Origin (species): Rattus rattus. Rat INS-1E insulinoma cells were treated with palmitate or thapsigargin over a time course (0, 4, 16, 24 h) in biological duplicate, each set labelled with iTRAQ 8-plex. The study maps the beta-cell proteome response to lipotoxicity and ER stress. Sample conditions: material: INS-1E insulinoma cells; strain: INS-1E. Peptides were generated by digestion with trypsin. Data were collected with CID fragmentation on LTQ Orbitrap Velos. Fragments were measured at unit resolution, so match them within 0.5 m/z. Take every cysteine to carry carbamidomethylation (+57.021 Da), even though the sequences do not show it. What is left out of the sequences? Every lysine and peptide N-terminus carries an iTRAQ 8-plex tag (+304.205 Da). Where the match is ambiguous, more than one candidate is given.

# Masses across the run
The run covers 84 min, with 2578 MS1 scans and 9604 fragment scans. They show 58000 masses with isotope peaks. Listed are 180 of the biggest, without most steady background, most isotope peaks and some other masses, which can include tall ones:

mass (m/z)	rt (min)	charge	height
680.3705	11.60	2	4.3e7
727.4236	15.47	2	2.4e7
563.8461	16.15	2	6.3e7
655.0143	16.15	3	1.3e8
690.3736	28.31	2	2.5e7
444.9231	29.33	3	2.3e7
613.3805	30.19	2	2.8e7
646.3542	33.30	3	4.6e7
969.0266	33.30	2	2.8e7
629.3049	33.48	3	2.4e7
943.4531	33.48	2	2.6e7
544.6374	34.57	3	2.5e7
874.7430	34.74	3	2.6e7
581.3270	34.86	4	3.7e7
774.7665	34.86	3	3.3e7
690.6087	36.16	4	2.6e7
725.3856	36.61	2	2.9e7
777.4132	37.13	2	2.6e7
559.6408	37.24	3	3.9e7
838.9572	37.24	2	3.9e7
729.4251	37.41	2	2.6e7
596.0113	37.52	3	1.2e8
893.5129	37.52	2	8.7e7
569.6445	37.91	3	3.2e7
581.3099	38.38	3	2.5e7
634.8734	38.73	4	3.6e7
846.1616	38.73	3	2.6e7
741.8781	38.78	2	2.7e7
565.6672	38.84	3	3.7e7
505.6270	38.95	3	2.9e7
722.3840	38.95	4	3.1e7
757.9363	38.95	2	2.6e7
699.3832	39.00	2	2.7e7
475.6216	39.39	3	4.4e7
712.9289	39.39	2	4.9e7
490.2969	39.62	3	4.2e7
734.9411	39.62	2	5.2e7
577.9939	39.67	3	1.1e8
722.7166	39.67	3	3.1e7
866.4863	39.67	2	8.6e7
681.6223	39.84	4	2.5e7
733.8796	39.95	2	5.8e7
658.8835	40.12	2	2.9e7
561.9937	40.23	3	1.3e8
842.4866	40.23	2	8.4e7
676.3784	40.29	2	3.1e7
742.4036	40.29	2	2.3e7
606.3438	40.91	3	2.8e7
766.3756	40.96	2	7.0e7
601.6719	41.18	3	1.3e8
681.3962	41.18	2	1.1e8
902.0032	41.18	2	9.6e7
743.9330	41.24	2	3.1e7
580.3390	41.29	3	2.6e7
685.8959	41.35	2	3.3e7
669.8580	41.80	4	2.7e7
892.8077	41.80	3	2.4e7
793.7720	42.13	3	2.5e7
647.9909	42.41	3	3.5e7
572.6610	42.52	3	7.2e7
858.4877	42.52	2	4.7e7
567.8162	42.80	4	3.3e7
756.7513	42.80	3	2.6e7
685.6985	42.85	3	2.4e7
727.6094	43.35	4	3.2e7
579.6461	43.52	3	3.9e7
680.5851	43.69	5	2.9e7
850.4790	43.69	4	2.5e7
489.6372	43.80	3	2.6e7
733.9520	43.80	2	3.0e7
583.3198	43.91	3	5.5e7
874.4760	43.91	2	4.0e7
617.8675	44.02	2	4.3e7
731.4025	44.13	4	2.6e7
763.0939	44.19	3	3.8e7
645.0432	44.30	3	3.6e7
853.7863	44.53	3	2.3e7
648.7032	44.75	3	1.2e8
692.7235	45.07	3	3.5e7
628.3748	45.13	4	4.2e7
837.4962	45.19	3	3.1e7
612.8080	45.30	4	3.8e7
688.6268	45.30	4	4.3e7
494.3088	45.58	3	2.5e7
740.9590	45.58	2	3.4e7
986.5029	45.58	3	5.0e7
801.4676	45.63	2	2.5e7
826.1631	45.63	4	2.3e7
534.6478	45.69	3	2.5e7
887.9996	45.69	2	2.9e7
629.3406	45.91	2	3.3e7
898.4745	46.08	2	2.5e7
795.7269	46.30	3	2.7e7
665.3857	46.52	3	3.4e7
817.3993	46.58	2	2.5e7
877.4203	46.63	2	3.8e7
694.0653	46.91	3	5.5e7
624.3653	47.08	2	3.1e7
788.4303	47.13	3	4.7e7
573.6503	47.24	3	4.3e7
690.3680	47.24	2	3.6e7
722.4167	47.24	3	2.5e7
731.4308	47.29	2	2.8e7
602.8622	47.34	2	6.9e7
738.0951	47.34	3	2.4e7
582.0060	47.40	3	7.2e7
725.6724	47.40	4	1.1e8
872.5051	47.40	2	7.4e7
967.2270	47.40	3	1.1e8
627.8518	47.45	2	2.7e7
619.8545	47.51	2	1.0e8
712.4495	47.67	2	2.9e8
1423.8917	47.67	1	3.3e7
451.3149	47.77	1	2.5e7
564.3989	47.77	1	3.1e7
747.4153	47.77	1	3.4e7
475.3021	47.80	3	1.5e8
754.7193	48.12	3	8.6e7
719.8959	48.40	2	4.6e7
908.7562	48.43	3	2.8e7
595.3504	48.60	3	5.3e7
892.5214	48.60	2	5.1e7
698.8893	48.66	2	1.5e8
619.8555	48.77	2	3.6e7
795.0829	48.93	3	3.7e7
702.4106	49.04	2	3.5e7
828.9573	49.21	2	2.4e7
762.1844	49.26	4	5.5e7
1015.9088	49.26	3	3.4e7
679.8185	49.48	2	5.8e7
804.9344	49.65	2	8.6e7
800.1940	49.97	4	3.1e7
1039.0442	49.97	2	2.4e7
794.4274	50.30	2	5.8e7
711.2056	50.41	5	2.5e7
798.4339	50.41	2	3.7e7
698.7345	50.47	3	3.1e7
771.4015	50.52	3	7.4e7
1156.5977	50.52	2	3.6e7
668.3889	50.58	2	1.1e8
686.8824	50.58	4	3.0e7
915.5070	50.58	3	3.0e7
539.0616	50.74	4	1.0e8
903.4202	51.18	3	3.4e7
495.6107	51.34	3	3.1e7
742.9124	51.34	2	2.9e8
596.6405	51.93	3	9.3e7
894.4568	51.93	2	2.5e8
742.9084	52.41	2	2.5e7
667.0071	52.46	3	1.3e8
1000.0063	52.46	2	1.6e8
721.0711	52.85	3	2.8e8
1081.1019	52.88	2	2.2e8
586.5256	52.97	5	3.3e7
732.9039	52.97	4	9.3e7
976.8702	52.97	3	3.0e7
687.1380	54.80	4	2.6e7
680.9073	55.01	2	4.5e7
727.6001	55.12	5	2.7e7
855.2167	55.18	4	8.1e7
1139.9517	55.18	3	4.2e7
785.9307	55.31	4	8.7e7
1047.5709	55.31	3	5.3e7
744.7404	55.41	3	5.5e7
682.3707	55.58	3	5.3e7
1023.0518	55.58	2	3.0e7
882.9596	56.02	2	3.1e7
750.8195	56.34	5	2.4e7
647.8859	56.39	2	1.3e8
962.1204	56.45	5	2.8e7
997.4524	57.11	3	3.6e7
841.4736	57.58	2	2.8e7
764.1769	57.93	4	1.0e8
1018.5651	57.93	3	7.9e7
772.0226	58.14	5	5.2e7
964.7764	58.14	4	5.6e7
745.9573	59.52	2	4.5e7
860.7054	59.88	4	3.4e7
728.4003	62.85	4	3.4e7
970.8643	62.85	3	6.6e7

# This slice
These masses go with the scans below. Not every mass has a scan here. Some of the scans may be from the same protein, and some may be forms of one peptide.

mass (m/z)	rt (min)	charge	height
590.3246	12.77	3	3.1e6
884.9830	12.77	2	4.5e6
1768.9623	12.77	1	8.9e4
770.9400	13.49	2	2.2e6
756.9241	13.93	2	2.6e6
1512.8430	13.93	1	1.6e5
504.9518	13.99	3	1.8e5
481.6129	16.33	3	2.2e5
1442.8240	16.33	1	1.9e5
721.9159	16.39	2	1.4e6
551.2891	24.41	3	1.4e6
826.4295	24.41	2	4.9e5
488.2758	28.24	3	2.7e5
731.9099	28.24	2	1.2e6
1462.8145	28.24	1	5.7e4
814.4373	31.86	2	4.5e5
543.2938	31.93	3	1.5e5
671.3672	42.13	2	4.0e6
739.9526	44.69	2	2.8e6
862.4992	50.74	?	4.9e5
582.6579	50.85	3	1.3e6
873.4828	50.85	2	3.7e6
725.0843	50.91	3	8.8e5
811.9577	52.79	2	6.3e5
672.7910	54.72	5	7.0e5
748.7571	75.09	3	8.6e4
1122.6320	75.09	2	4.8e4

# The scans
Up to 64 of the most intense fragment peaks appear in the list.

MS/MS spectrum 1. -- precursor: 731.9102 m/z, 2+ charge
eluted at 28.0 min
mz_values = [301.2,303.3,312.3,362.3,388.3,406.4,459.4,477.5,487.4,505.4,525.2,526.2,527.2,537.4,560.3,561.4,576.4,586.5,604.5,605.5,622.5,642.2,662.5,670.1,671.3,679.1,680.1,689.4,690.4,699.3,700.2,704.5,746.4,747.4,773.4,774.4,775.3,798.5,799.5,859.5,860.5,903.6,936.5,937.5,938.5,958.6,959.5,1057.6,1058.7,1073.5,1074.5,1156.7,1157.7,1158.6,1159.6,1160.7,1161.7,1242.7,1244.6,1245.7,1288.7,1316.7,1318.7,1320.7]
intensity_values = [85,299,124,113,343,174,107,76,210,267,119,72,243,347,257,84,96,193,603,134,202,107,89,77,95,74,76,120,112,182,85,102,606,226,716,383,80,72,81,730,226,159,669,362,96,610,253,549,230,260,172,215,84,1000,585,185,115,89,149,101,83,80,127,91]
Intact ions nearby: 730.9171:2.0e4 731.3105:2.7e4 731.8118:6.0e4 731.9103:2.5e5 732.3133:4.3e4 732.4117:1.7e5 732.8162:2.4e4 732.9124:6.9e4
Proposed peptides:
1. TVVIGEQEQR (confidence 0.99)
Identified fragments: 303.3 [y2], 406.4 [b1], 477.5 [a2], 487.4 [b2-H2O], 505.4 [b2], 560.3 [y4], 561.4 [y4 iso1], 576.4 [a3], 586.5 [b3-H2O], 604.5 [b3], 605.5 [b3 iso1], 689.4 [y5], 746.4 [y6], 747.4 [y6 iso1], 859.5 [y7], 860.5 [y7 iso1], 903.6 [b6], 958.6 [y8], 959.5 [y8 iso1], 1057.6 [y9], 1058.7 [y9 iso1], 1288.7 [b9]

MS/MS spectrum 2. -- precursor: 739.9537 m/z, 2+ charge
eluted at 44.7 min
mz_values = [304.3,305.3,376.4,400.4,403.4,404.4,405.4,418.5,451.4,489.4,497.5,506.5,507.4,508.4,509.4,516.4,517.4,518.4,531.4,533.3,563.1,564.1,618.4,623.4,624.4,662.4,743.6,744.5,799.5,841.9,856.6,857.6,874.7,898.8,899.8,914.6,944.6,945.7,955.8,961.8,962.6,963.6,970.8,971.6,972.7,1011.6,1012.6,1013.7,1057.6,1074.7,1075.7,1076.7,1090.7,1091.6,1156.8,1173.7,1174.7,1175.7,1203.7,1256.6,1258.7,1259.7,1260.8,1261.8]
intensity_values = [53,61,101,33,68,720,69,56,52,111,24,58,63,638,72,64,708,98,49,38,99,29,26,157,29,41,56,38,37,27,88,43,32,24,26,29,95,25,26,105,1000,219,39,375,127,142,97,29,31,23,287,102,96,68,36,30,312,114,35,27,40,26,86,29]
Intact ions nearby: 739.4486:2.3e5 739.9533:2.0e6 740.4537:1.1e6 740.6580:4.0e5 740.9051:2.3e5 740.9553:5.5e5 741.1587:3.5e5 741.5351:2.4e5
Proposed peptides: unidentified

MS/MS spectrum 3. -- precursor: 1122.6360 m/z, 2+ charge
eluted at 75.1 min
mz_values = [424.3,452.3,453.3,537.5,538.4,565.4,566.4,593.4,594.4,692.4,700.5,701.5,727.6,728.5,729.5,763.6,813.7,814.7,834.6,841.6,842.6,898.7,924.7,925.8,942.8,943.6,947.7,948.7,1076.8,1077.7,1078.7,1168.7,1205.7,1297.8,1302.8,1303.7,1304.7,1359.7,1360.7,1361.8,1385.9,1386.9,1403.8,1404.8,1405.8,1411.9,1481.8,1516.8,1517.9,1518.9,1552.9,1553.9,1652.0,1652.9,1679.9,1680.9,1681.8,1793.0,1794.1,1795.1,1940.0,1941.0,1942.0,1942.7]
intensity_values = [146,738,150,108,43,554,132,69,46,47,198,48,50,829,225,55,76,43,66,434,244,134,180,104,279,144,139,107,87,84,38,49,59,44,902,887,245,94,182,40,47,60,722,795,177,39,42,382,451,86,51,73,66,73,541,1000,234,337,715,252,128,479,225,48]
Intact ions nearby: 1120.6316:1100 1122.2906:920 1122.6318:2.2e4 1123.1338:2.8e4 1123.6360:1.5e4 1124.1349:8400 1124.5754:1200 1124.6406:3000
Proposed peptides:
1. FIYITPEELAAVASFIR (confidence 0.99)
Identified fragments: 424.3 [a1], 452.3 [b1], 453.3 [b1 iso1], 537.5 [a2], 565.4 [b2], 566.4 [b2 iso1], 593.4 [y5], 692.4 [y6], 700.5 [a3], 728.5 [b3], 729.5 [b3 iso1], 763.6 [y7], 834.6 [y8], 841.6 [b4], 842.6 [b4 iso1], 924.7 [b5-H2O], 925.8 [b5-H2O iso1], 947.7 [y9], 948.7 [y9 iso1], 1076.8 [y10], 1168.7 [b7], 1205.7 [y11], 1297.8 [b8], 1302.8 [y12], 1303.7 [y12 iso1], 1385.9 [y13-H2O], 1403.8 [y13], 1404.8 [y13 iso1], 1481.8 [b10], 1516.8 [y14], 1517.9 [y14 iso1], 1552.9 [b11], 1652.0 [b12], 1652.9 [b12 iso1], 1679.9 [y15], 1793.0 [y16]

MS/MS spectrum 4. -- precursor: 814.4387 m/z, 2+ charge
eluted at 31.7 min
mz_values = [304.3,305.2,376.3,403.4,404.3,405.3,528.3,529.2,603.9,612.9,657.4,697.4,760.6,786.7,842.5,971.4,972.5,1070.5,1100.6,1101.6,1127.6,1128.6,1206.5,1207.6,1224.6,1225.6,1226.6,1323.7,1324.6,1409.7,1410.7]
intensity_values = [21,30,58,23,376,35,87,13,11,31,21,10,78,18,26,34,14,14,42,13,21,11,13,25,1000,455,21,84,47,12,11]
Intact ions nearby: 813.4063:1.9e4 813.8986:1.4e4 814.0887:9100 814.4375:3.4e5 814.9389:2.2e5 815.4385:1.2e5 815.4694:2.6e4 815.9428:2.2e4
Proposed peptides:
1. VPGVENAEGPAQR (confidence 0.99)
Identified fragments: 376.3 [a1], 404.3 [b1], 405.3 [b1 iso1], 528.3 [y5], 529.2 [y5 iso1], 612.9 [y12++], 842.5 [y8], 971.4 [y9], 972.5 [y9 iso1], 1070.5 [y10], 1100.6 [b8], 1101.6 [b8 iso1], 1127.6 [y11], 1128.6 [y11 iso1], 1206.5 [y12-H2O], 1207.6 [y12-NH3], 1224.6 [y12], 1225.6 [y12 iso1]

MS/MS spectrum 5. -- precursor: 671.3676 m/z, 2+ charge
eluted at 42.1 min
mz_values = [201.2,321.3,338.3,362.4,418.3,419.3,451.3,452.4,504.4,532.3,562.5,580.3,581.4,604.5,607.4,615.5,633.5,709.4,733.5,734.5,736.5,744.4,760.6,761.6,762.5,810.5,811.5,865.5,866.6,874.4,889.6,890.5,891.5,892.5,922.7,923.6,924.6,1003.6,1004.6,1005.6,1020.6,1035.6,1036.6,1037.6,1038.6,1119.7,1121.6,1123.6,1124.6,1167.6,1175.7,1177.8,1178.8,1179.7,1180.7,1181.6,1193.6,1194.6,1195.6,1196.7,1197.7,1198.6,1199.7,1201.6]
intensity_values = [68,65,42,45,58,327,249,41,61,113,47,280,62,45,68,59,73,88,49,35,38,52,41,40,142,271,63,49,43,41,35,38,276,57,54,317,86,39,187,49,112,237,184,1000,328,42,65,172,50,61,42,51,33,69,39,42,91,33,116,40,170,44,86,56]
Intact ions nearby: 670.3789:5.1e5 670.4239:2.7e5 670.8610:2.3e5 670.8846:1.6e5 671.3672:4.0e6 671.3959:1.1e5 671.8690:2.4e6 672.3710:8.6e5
Proposed peptides:
1. NLTEELYR (confidence 0.99)
Identified fragments: 321.3 [y2-NH3], 338.3 [y2], 419.3 [b1], 451.3 [y3], 452.4 [y3 iso1], 504.4 [a2], 532.3 [b2], 580.3 [y4], 581.4 [y4 iso1], 615.5 [b3-H2O], 633.5 [b3], 709.4 [y5], 744.4 [b4-H2O], 762.5 [b4], 810.5 [y6], 811.5 [y6 iso1], 891.5 [b5], 892.5 [b5 iso1], 923.6 [y7], 924.6 [y7 iso1], 1004.6 [b6], 1005.6 [b6 iso1], 1167.6 [b7]

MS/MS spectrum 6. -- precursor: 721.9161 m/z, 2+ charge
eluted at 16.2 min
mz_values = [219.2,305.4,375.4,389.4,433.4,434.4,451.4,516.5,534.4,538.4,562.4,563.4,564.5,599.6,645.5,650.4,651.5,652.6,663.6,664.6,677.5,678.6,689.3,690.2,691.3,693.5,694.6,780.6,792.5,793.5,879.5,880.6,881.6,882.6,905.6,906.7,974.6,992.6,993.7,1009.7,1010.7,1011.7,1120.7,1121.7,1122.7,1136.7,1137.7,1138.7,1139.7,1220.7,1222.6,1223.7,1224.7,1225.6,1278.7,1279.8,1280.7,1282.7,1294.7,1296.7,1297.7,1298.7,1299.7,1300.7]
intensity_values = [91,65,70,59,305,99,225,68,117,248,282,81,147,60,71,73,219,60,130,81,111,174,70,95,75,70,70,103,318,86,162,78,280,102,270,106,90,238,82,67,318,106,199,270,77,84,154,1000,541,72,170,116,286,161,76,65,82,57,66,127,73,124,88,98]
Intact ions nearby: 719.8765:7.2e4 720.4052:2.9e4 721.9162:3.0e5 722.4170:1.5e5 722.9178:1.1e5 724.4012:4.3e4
Proposed peptides:
1. QETEISK (confidence 0.99)
Identified fragments: 433.4 [b1], 451.4 [y1], 534.4 [a2], 538.4 [y2], 562.4 [b2], 563.4 [b2 iso1], 645.5 [b3-H2O], 651.5 [y3], 652.6 [y3 iso1], 663.6 [b3], 780.6 [y4], 792.5 [b4], 793.5 [b4 iso1], 881.6 [y5], 882.6 [y5 iso1], 905.6 [b5], 906.7 [b5 iso1], 974.6 [b6-H2O], 992.6 [b6], 993.7 [b6 iso1], 1010.7 [y6], 1011.7 [y6 iso1]

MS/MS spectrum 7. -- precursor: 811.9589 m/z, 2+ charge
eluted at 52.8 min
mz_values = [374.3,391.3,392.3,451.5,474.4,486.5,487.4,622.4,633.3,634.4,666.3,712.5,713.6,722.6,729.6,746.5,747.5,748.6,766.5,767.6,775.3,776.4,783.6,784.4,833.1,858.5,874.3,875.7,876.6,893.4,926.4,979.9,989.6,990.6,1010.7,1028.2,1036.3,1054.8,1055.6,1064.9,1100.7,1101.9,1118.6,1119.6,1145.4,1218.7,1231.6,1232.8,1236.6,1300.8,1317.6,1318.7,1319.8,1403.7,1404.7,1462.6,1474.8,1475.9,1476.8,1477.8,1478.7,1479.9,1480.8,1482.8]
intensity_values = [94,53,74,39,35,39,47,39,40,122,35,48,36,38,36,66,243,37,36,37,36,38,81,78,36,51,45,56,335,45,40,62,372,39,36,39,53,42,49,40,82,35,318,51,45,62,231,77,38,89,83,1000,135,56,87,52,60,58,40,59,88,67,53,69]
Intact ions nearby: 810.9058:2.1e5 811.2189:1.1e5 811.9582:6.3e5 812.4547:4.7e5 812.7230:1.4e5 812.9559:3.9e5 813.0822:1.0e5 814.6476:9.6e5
Proposed peptides:
1. SIELECLSIVR (confidence 0.99)
Identified fragments: 374.3 [y6++], 392.3 [b1], 474.4 [y4], 487.4 [b2-H2O], 634.4 [b3], 747.5 [y6 or b4], 876.6 [y7], 989.6 [y8], 990.6 [y8 iso1], 1100.7 [y9-H2O], 1118.6 [y9], 1119.6 [y9 iso1], 1218.7 [b8-H2O], 1231.6 [y10], 1232.8 [y10 iso1], 1236.6 [b8]

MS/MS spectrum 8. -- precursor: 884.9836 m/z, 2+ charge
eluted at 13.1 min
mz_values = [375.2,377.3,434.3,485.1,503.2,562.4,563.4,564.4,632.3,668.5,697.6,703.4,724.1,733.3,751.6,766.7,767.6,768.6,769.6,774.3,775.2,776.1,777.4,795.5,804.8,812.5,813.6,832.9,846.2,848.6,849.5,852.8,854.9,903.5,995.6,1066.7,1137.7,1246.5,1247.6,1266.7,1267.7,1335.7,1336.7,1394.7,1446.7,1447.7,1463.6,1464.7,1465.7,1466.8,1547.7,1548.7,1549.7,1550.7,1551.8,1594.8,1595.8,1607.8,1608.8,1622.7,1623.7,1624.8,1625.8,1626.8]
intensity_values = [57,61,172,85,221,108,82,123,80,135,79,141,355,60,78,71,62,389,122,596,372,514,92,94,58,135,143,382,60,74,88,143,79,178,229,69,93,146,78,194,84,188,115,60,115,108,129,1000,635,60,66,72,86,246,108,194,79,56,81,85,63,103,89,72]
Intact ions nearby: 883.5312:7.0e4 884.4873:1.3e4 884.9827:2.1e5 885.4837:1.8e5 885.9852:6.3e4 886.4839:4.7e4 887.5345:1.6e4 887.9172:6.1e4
Proposed peptides:
1. EKEAAEQAER (confidence 0.99)
Identified fragments: 375.2 [y3], 434.3 [b1], 485.1 [y4-H2O], 503.2 [y4], 632.3 [y5], 668.5 [y9++], 703.4 [y6], 774.3 [y7], 775.2 [y7 iso1], 848.6 [b2-H2O], 849.5 [b2-NH3], 903.5 [y8], 995.6 [b3], 1066.7 [b4], 1137.7 [b5], 1266.7 [b6], 1267.7 [b6 iso1], 1335.7 [y9], 1336.7 [y9 iso1], 1394.7 [b7], 1594.8 [b9], 1595.8 [b9 iso1]

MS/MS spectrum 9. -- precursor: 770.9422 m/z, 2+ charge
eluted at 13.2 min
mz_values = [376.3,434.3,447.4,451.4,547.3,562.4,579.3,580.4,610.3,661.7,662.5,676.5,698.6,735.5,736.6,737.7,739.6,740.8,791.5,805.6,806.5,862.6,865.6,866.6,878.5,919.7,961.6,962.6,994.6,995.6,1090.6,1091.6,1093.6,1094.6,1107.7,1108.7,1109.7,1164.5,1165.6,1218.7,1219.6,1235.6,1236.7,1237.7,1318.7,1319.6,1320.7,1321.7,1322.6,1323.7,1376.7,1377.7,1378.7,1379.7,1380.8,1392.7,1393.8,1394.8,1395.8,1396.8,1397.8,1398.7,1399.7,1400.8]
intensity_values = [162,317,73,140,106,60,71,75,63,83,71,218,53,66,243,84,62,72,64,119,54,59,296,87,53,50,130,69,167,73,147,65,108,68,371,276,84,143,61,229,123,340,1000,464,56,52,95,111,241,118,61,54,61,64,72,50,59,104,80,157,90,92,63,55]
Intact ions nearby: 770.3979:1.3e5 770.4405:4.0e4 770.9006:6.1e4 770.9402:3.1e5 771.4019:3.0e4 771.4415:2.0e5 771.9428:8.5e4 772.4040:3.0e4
Proposed peptides: no confident match

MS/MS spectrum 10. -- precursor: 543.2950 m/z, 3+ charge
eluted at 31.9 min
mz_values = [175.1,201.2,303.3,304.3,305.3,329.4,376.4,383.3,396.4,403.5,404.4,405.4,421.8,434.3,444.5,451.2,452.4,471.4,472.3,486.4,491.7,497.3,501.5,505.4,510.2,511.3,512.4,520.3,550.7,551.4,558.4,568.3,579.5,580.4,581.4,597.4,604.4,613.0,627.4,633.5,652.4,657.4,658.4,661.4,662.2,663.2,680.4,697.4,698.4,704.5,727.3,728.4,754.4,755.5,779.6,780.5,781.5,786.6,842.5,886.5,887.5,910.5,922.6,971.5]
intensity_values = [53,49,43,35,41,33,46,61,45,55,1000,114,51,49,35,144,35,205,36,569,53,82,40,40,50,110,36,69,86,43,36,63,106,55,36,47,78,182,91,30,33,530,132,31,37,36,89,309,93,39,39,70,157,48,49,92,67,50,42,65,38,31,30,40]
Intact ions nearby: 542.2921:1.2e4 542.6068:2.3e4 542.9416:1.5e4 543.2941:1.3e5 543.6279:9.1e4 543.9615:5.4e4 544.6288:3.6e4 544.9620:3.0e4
The same neutral mass as scan 4, in a different charge state and at about the same time. Shared peaks include that scan's b1, y8, y9 and y12++.
Proposed peptides:
1. VPGVENAEGPAQR (confidence 0.99)
Identified fragments: 175.1 [y1], 303.3 [y2], 376.4 [a1], 404.4 [b1], 405.4 [b1 iso1], 421.8 [y8++], 451.2 [b6++], 471.4 [y4], 472.3 [y4 iso1], 486.4 [y9++ or b7++], 501.5 [b2], 511.3 [y5-NH3], 512.4 [y5-NH3 iso1], 550.7 [b8++], 558.4 [b3], 579.5 [b9++], 613.0 [y12++], 657.4 [y6], 658.4 [y6 iso1], 728.4 [y7], 786.6 [b5], 842.5 [y8], 971.5 [y9]

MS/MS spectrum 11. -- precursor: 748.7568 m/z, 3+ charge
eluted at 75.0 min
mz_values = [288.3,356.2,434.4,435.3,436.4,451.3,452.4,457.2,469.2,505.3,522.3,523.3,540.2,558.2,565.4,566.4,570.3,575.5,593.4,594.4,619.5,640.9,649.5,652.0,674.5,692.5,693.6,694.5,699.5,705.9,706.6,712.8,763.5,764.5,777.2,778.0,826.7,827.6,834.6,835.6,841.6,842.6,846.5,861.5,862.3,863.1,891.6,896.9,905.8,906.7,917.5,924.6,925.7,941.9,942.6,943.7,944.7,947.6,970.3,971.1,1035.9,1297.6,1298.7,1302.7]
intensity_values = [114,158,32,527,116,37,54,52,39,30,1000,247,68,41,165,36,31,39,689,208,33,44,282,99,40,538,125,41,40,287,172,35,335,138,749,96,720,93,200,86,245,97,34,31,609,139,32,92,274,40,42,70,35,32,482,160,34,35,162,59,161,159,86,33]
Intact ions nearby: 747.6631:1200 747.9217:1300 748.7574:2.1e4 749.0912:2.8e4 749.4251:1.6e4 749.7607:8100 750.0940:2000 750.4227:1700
Same neutral mass as scan 3, in a different charge state and at about the same time. The peaks in common include that scan's b4, b8, y5, y6, y7, y8, y9 and y12.
Proposed peptides:
1. FIYITPEELAAVASFIR (confidence 0.99)
Identified fragments: 288.3 [y2], 435.3 [y3], 436.4 [y3 iso1], 452.4 [b1], 505.3 [y4-NH3], 522.3 [y4], 523.3 [y4 iso1], 565.4 [b2], 566.4 [b2 iso1], 575.5 [y5-H2O], 593.4 [y5], 594.4 [y5 iso1], 649.5 [b8++], 652.0 [y12++], 674.5 [y6-H2O], 692.5 [y6], 693.6 [y6 iso1], 705.9 [b9++], 763.5 [y7], 764.5 [y7 iso1], 777.2 [b11++], 826.7 [b12++], 834.6 [y8], 835.6 [y8 iso1], 841.6 [b4], 842.6 [b4 iso1], 862.3 [b13++], 896.9 [y16++ or b14-H2O++], 905.8 [b14++], 924.6 [b5-H2O], 925.7 [b5-H2O iso1], 942.6 [b5], 943.7 [b5 iso1], 947.6 [y9], 970.3 [b15-H2O++], 1035.9 [b16++], 1297.6 [b8], 1298.7 [b8 iso1], 1302.7 [y12]

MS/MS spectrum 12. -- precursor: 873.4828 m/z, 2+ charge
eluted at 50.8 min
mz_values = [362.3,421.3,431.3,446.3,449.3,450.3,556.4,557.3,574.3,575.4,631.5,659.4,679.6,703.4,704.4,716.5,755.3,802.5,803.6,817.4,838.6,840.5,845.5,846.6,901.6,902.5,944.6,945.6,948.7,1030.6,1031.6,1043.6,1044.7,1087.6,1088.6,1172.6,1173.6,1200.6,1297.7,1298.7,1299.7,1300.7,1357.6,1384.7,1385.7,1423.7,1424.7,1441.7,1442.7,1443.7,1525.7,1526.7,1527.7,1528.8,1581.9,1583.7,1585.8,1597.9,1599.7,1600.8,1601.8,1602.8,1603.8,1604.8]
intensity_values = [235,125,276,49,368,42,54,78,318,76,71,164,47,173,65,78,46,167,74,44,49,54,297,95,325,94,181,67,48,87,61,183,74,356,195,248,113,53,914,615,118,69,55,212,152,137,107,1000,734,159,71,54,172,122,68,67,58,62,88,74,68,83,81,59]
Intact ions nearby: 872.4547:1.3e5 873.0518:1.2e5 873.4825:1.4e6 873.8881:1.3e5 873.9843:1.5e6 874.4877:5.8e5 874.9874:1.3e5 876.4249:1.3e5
Proposed peptides:
1. GSPLGEVVEQGLTR (confidence 0.99)
Identified fragments: 362.3 [b1], 421.3 [a2], 431.3 [b2-H2O], 446.3 [y4], 449.3 [b2], 450.3 [b2 iso1], 556.4 [y5-H2O], 557.3 [y5-NH3], 574.3 [y5], 575.4 [y5 iso1], 631.5 [a4], 659.4 [b4], 703.4 [y6], 704.4 [y6 iso1], 716.5 [b5], 802.5 [y7], 803.6 [y7 iso1], 817.4 [a6], 845.5 [b6], 846.6 [b6 iso1], 901.6 [y8], 902.5 [y8 iso1], 944.6 [b7], 945.6 [b7 iso1], 1030.6 [y9], 1031.6 [y9 iso1], 1043.6 [b8], 1044.7 [b8 iso1], 1087.6 [y10], 1088.6 [y10 iso1], 1172.6 [b9], 1173.6 [b9 iso1], 1200.6 [y11], 1297.7 [y12], 1298.7 [y12 iso1], 1300.7 [b10], 1357.6 [b11], 1384.7 [y13], 1385.7 [y13 iso1]

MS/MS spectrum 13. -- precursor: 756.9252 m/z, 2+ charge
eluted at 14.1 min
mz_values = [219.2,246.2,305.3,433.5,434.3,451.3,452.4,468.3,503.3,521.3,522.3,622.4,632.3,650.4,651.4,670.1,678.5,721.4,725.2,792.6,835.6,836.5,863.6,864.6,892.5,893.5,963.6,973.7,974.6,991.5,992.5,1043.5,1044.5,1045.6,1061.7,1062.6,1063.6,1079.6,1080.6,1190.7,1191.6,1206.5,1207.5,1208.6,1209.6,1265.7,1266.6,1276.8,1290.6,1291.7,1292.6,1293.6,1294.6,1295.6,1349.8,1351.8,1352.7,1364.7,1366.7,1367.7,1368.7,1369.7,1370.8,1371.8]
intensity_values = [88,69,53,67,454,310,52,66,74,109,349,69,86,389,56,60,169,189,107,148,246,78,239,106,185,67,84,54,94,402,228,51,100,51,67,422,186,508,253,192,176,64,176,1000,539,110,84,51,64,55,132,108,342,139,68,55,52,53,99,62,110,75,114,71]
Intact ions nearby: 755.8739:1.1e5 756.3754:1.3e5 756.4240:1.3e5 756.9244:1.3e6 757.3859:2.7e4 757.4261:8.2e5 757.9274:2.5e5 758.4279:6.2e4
Proposed peptides:
1. ESEANGVAK (confidence 0.99)
Identified fragments: 434.3 [b1], 451.3 [y1], 452.4 [y1 iso1], 503.3 [b2-H2O], 521.3 [b2], 522.3 [y2], 622.4 [a3], 632.3 [b3-H2O], 650.4 [b3], 651.4 [b3 iso1], 678.5 [y4], 721.4 [b4], 792.6 [y5], 835.6 [b5], 836.5 [b5 iso1], 863.6 [y6], 864.6 [y6 iso1], 892.5 [b6], 893.5 [b6 iso1], 973.7 [b7-H2O], 974.6 [y7-H2O], 991.5 [b7], 992.5 [b7 iso1], 1044.5 [b8-H2O], 1061.7 [y8-H2O], 1062.6 [b8], 1063.6 [b8 iso1], 1079.6 [y8], 1080.6 [y8 iso1]

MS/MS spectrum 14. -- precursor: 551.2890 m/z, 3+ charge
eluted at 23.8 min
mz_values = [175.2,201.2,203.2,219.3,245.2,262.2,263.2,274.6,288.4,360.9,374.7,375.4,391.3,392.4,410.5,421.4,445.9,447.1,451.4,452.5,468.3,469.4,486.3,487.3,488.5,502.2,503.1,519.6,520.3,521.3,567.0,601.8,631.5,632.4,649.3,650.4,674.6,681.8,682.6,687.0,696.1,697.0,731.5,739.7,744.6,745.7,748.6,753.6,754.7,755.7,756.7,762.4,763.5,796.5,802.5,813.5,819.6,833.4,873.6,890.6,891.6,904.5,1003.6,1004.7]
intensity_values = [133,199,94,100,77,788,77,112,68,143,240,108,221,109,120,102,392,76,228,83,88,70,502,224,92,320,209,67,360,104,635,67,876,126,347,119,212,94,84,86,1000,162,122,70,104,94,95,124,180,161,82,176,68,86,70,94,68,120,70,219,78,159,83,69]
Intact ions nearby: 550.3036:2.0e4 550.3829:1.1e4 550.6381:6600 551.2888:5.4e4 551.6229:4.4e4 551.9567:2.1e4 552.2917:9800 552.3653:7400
Proposed peptides:
1. SRAEAALEEESR (confidence 0.99)
Identified fragments: 175.2 [y1], 245.2 [y2-NH3], 262.2 [y2], 374.7 [b4++], 391.3 [y3], 410.5 [b5++], 445.9 [b6++], 502.2 [b7++], 520.3 [y4], 521.3 [y4 iso1], 567.0 [b8++], 631.5 [b9++], 649.3 [y5], 650.4 [y5 iso1], 687.0 [b10-H2O++], 696.1 [b10++], 731.5 [b4-NH3], 739.7 [b11++], 748.6 [b4], 762.4 [y6], 763.5 [y6 iso1], 802.5 [b5-NH3], 819.6 [b5], 833.4 [y7], 873.6 [b6-NH3], 890.6 [b6], 891.6 [b6 iso1], 904.5 [y8], 1003.6 [b7]

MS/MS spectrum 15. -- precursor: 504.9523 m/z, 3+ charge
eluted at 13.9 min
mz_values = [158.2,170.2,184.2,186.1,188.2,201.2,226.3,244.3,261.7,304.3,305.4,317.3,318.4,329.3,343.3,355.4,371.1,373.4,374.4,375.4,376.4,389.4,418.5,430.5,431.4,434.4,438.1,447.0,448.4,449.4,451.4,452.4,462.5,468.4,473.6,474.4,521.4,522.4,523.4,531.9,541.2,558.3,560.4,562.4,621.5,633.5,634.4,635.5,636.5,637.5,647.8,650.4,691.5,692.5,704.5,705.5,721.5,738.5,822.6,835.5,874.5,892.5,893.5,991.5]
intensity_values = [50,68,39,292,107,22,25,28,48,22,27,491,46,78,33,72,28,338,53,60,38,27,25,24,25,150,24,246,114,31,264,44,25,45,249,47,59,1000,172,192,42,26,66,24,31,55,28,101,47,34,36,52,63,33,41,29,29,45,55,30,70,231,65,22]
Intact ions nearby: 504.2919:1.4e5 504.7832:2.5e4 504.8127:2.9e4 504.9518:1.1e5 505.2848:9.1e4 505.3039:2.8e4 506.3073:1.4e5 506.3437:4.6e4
Same neutral mass as scan 13, in a different charge state and at about the same time. Recurring here: that scan's b2, b3, b4, b5, b6, b7, y1 and y2.
Proposed peptides:
1. ESEANGVAK (confidence 0.99)
Identified fragments: 434.4 [b1], 447.0 [b6++], 451.4 [y1], 452.4 [y1 iso1], 521.4 [b2], 522.4 [y2], 523.4 [y2 iso1], 621.5 [y3], 650.4 [b3], 721.5 [b4], 835.5 [b5], 874.5 [b6-H2O], 892.5 [b6], 893.5 [b6 iso1], 991.5 [b7]

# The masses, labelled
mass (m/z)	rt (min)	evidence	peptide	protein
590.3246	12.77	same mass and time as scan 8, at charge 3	EKEAAEQAER	Smarce1
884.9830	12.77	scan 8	EKEAAEQAER	Smarce1
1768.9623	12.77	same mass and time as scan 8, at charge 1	EKEAAEQAER	Smarce1
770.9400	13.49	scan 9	no label	-
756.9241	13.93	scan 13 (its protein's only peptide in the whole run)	ESEANGVAK	Stat1 (rests on one peptide)
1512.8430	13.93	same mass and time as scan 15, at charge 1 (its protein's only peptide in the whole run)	ESEANGVAK	Stat1 (rests on one peptide)
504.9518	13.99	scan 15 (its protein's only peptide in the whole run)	ESEANGVAK	Stat1 (rests on one peptide)
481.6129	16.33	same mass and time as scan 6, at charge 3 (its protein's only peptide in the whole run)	QETEISK	Necap1 (rests on one peptide)
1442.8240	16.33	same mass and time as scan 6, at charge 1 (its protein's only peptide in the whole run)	QETEISK	Necap1 (rests on one peptide)
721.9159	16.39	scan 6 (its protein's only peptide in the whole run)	QETEISK	Necap1 (rests on one peptide)
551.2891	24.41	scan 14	SRAEAALEEESR	Smarce1
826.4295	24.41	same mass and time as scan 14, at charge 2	SRAEAALEEESR	Smarce1
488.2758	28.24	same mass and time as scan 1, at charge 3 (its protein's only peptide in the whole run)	TVVIGEQEQR	Prune2 (rests on one peptide)
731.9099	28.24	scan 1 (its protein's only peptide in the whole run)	TVVIGEQEQR	Prune2 (rests on one peptide)
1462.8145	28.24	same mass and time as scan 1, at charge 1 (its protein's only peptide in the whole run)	TVVIGEQEQR	Prune2 (rests on one peptide)
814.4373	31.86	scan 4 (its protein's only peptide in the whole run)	VPGVENAEGPAQR	Ppp1r12c (rests on one peptide)
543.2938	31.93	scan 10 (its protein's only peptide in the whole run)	VPGVENAEGPAQR	Ppp1r12c (rests on one peptide)
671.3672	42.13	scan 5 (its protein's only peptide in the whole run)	NLTEELYR	Rnf213 (rests on one peptide)
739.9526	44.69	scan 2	no label	-
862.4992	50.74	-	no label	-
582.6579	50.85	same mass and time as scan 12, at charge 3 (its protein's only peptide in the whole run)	GSPLGEVVEQGLTR	Dap3 (rests on one peptide)
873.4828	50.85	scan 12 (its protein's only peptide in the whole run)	GSPLGEVVEQGLTR	Dap3 (rests on one peptide)
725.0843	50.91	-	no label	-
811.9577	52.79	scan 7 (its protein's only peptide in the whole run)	SIELECLSIVR	Pdzrn3 (rests on one peptide)
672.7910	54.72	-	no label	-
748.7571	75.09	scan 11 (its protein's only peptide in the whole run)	FIYITPEELAAVASFIR	Ddrgk1 (rests on one peptide)
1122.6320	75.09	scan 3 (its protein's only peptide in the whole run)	FIYITPEELAAVASFIR	Ddrgk1 (rests on one peptide)

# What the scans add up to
- Scans 8 and 14: 2 peptides of SWI/SNF-related matrix-associated actin-dependent regulator of chromatin subfamily E member 1 (Smarce1, Q56A18, Rattus norvegicus). These scans cover residues 112-123 and 269-278 of its 376 residues.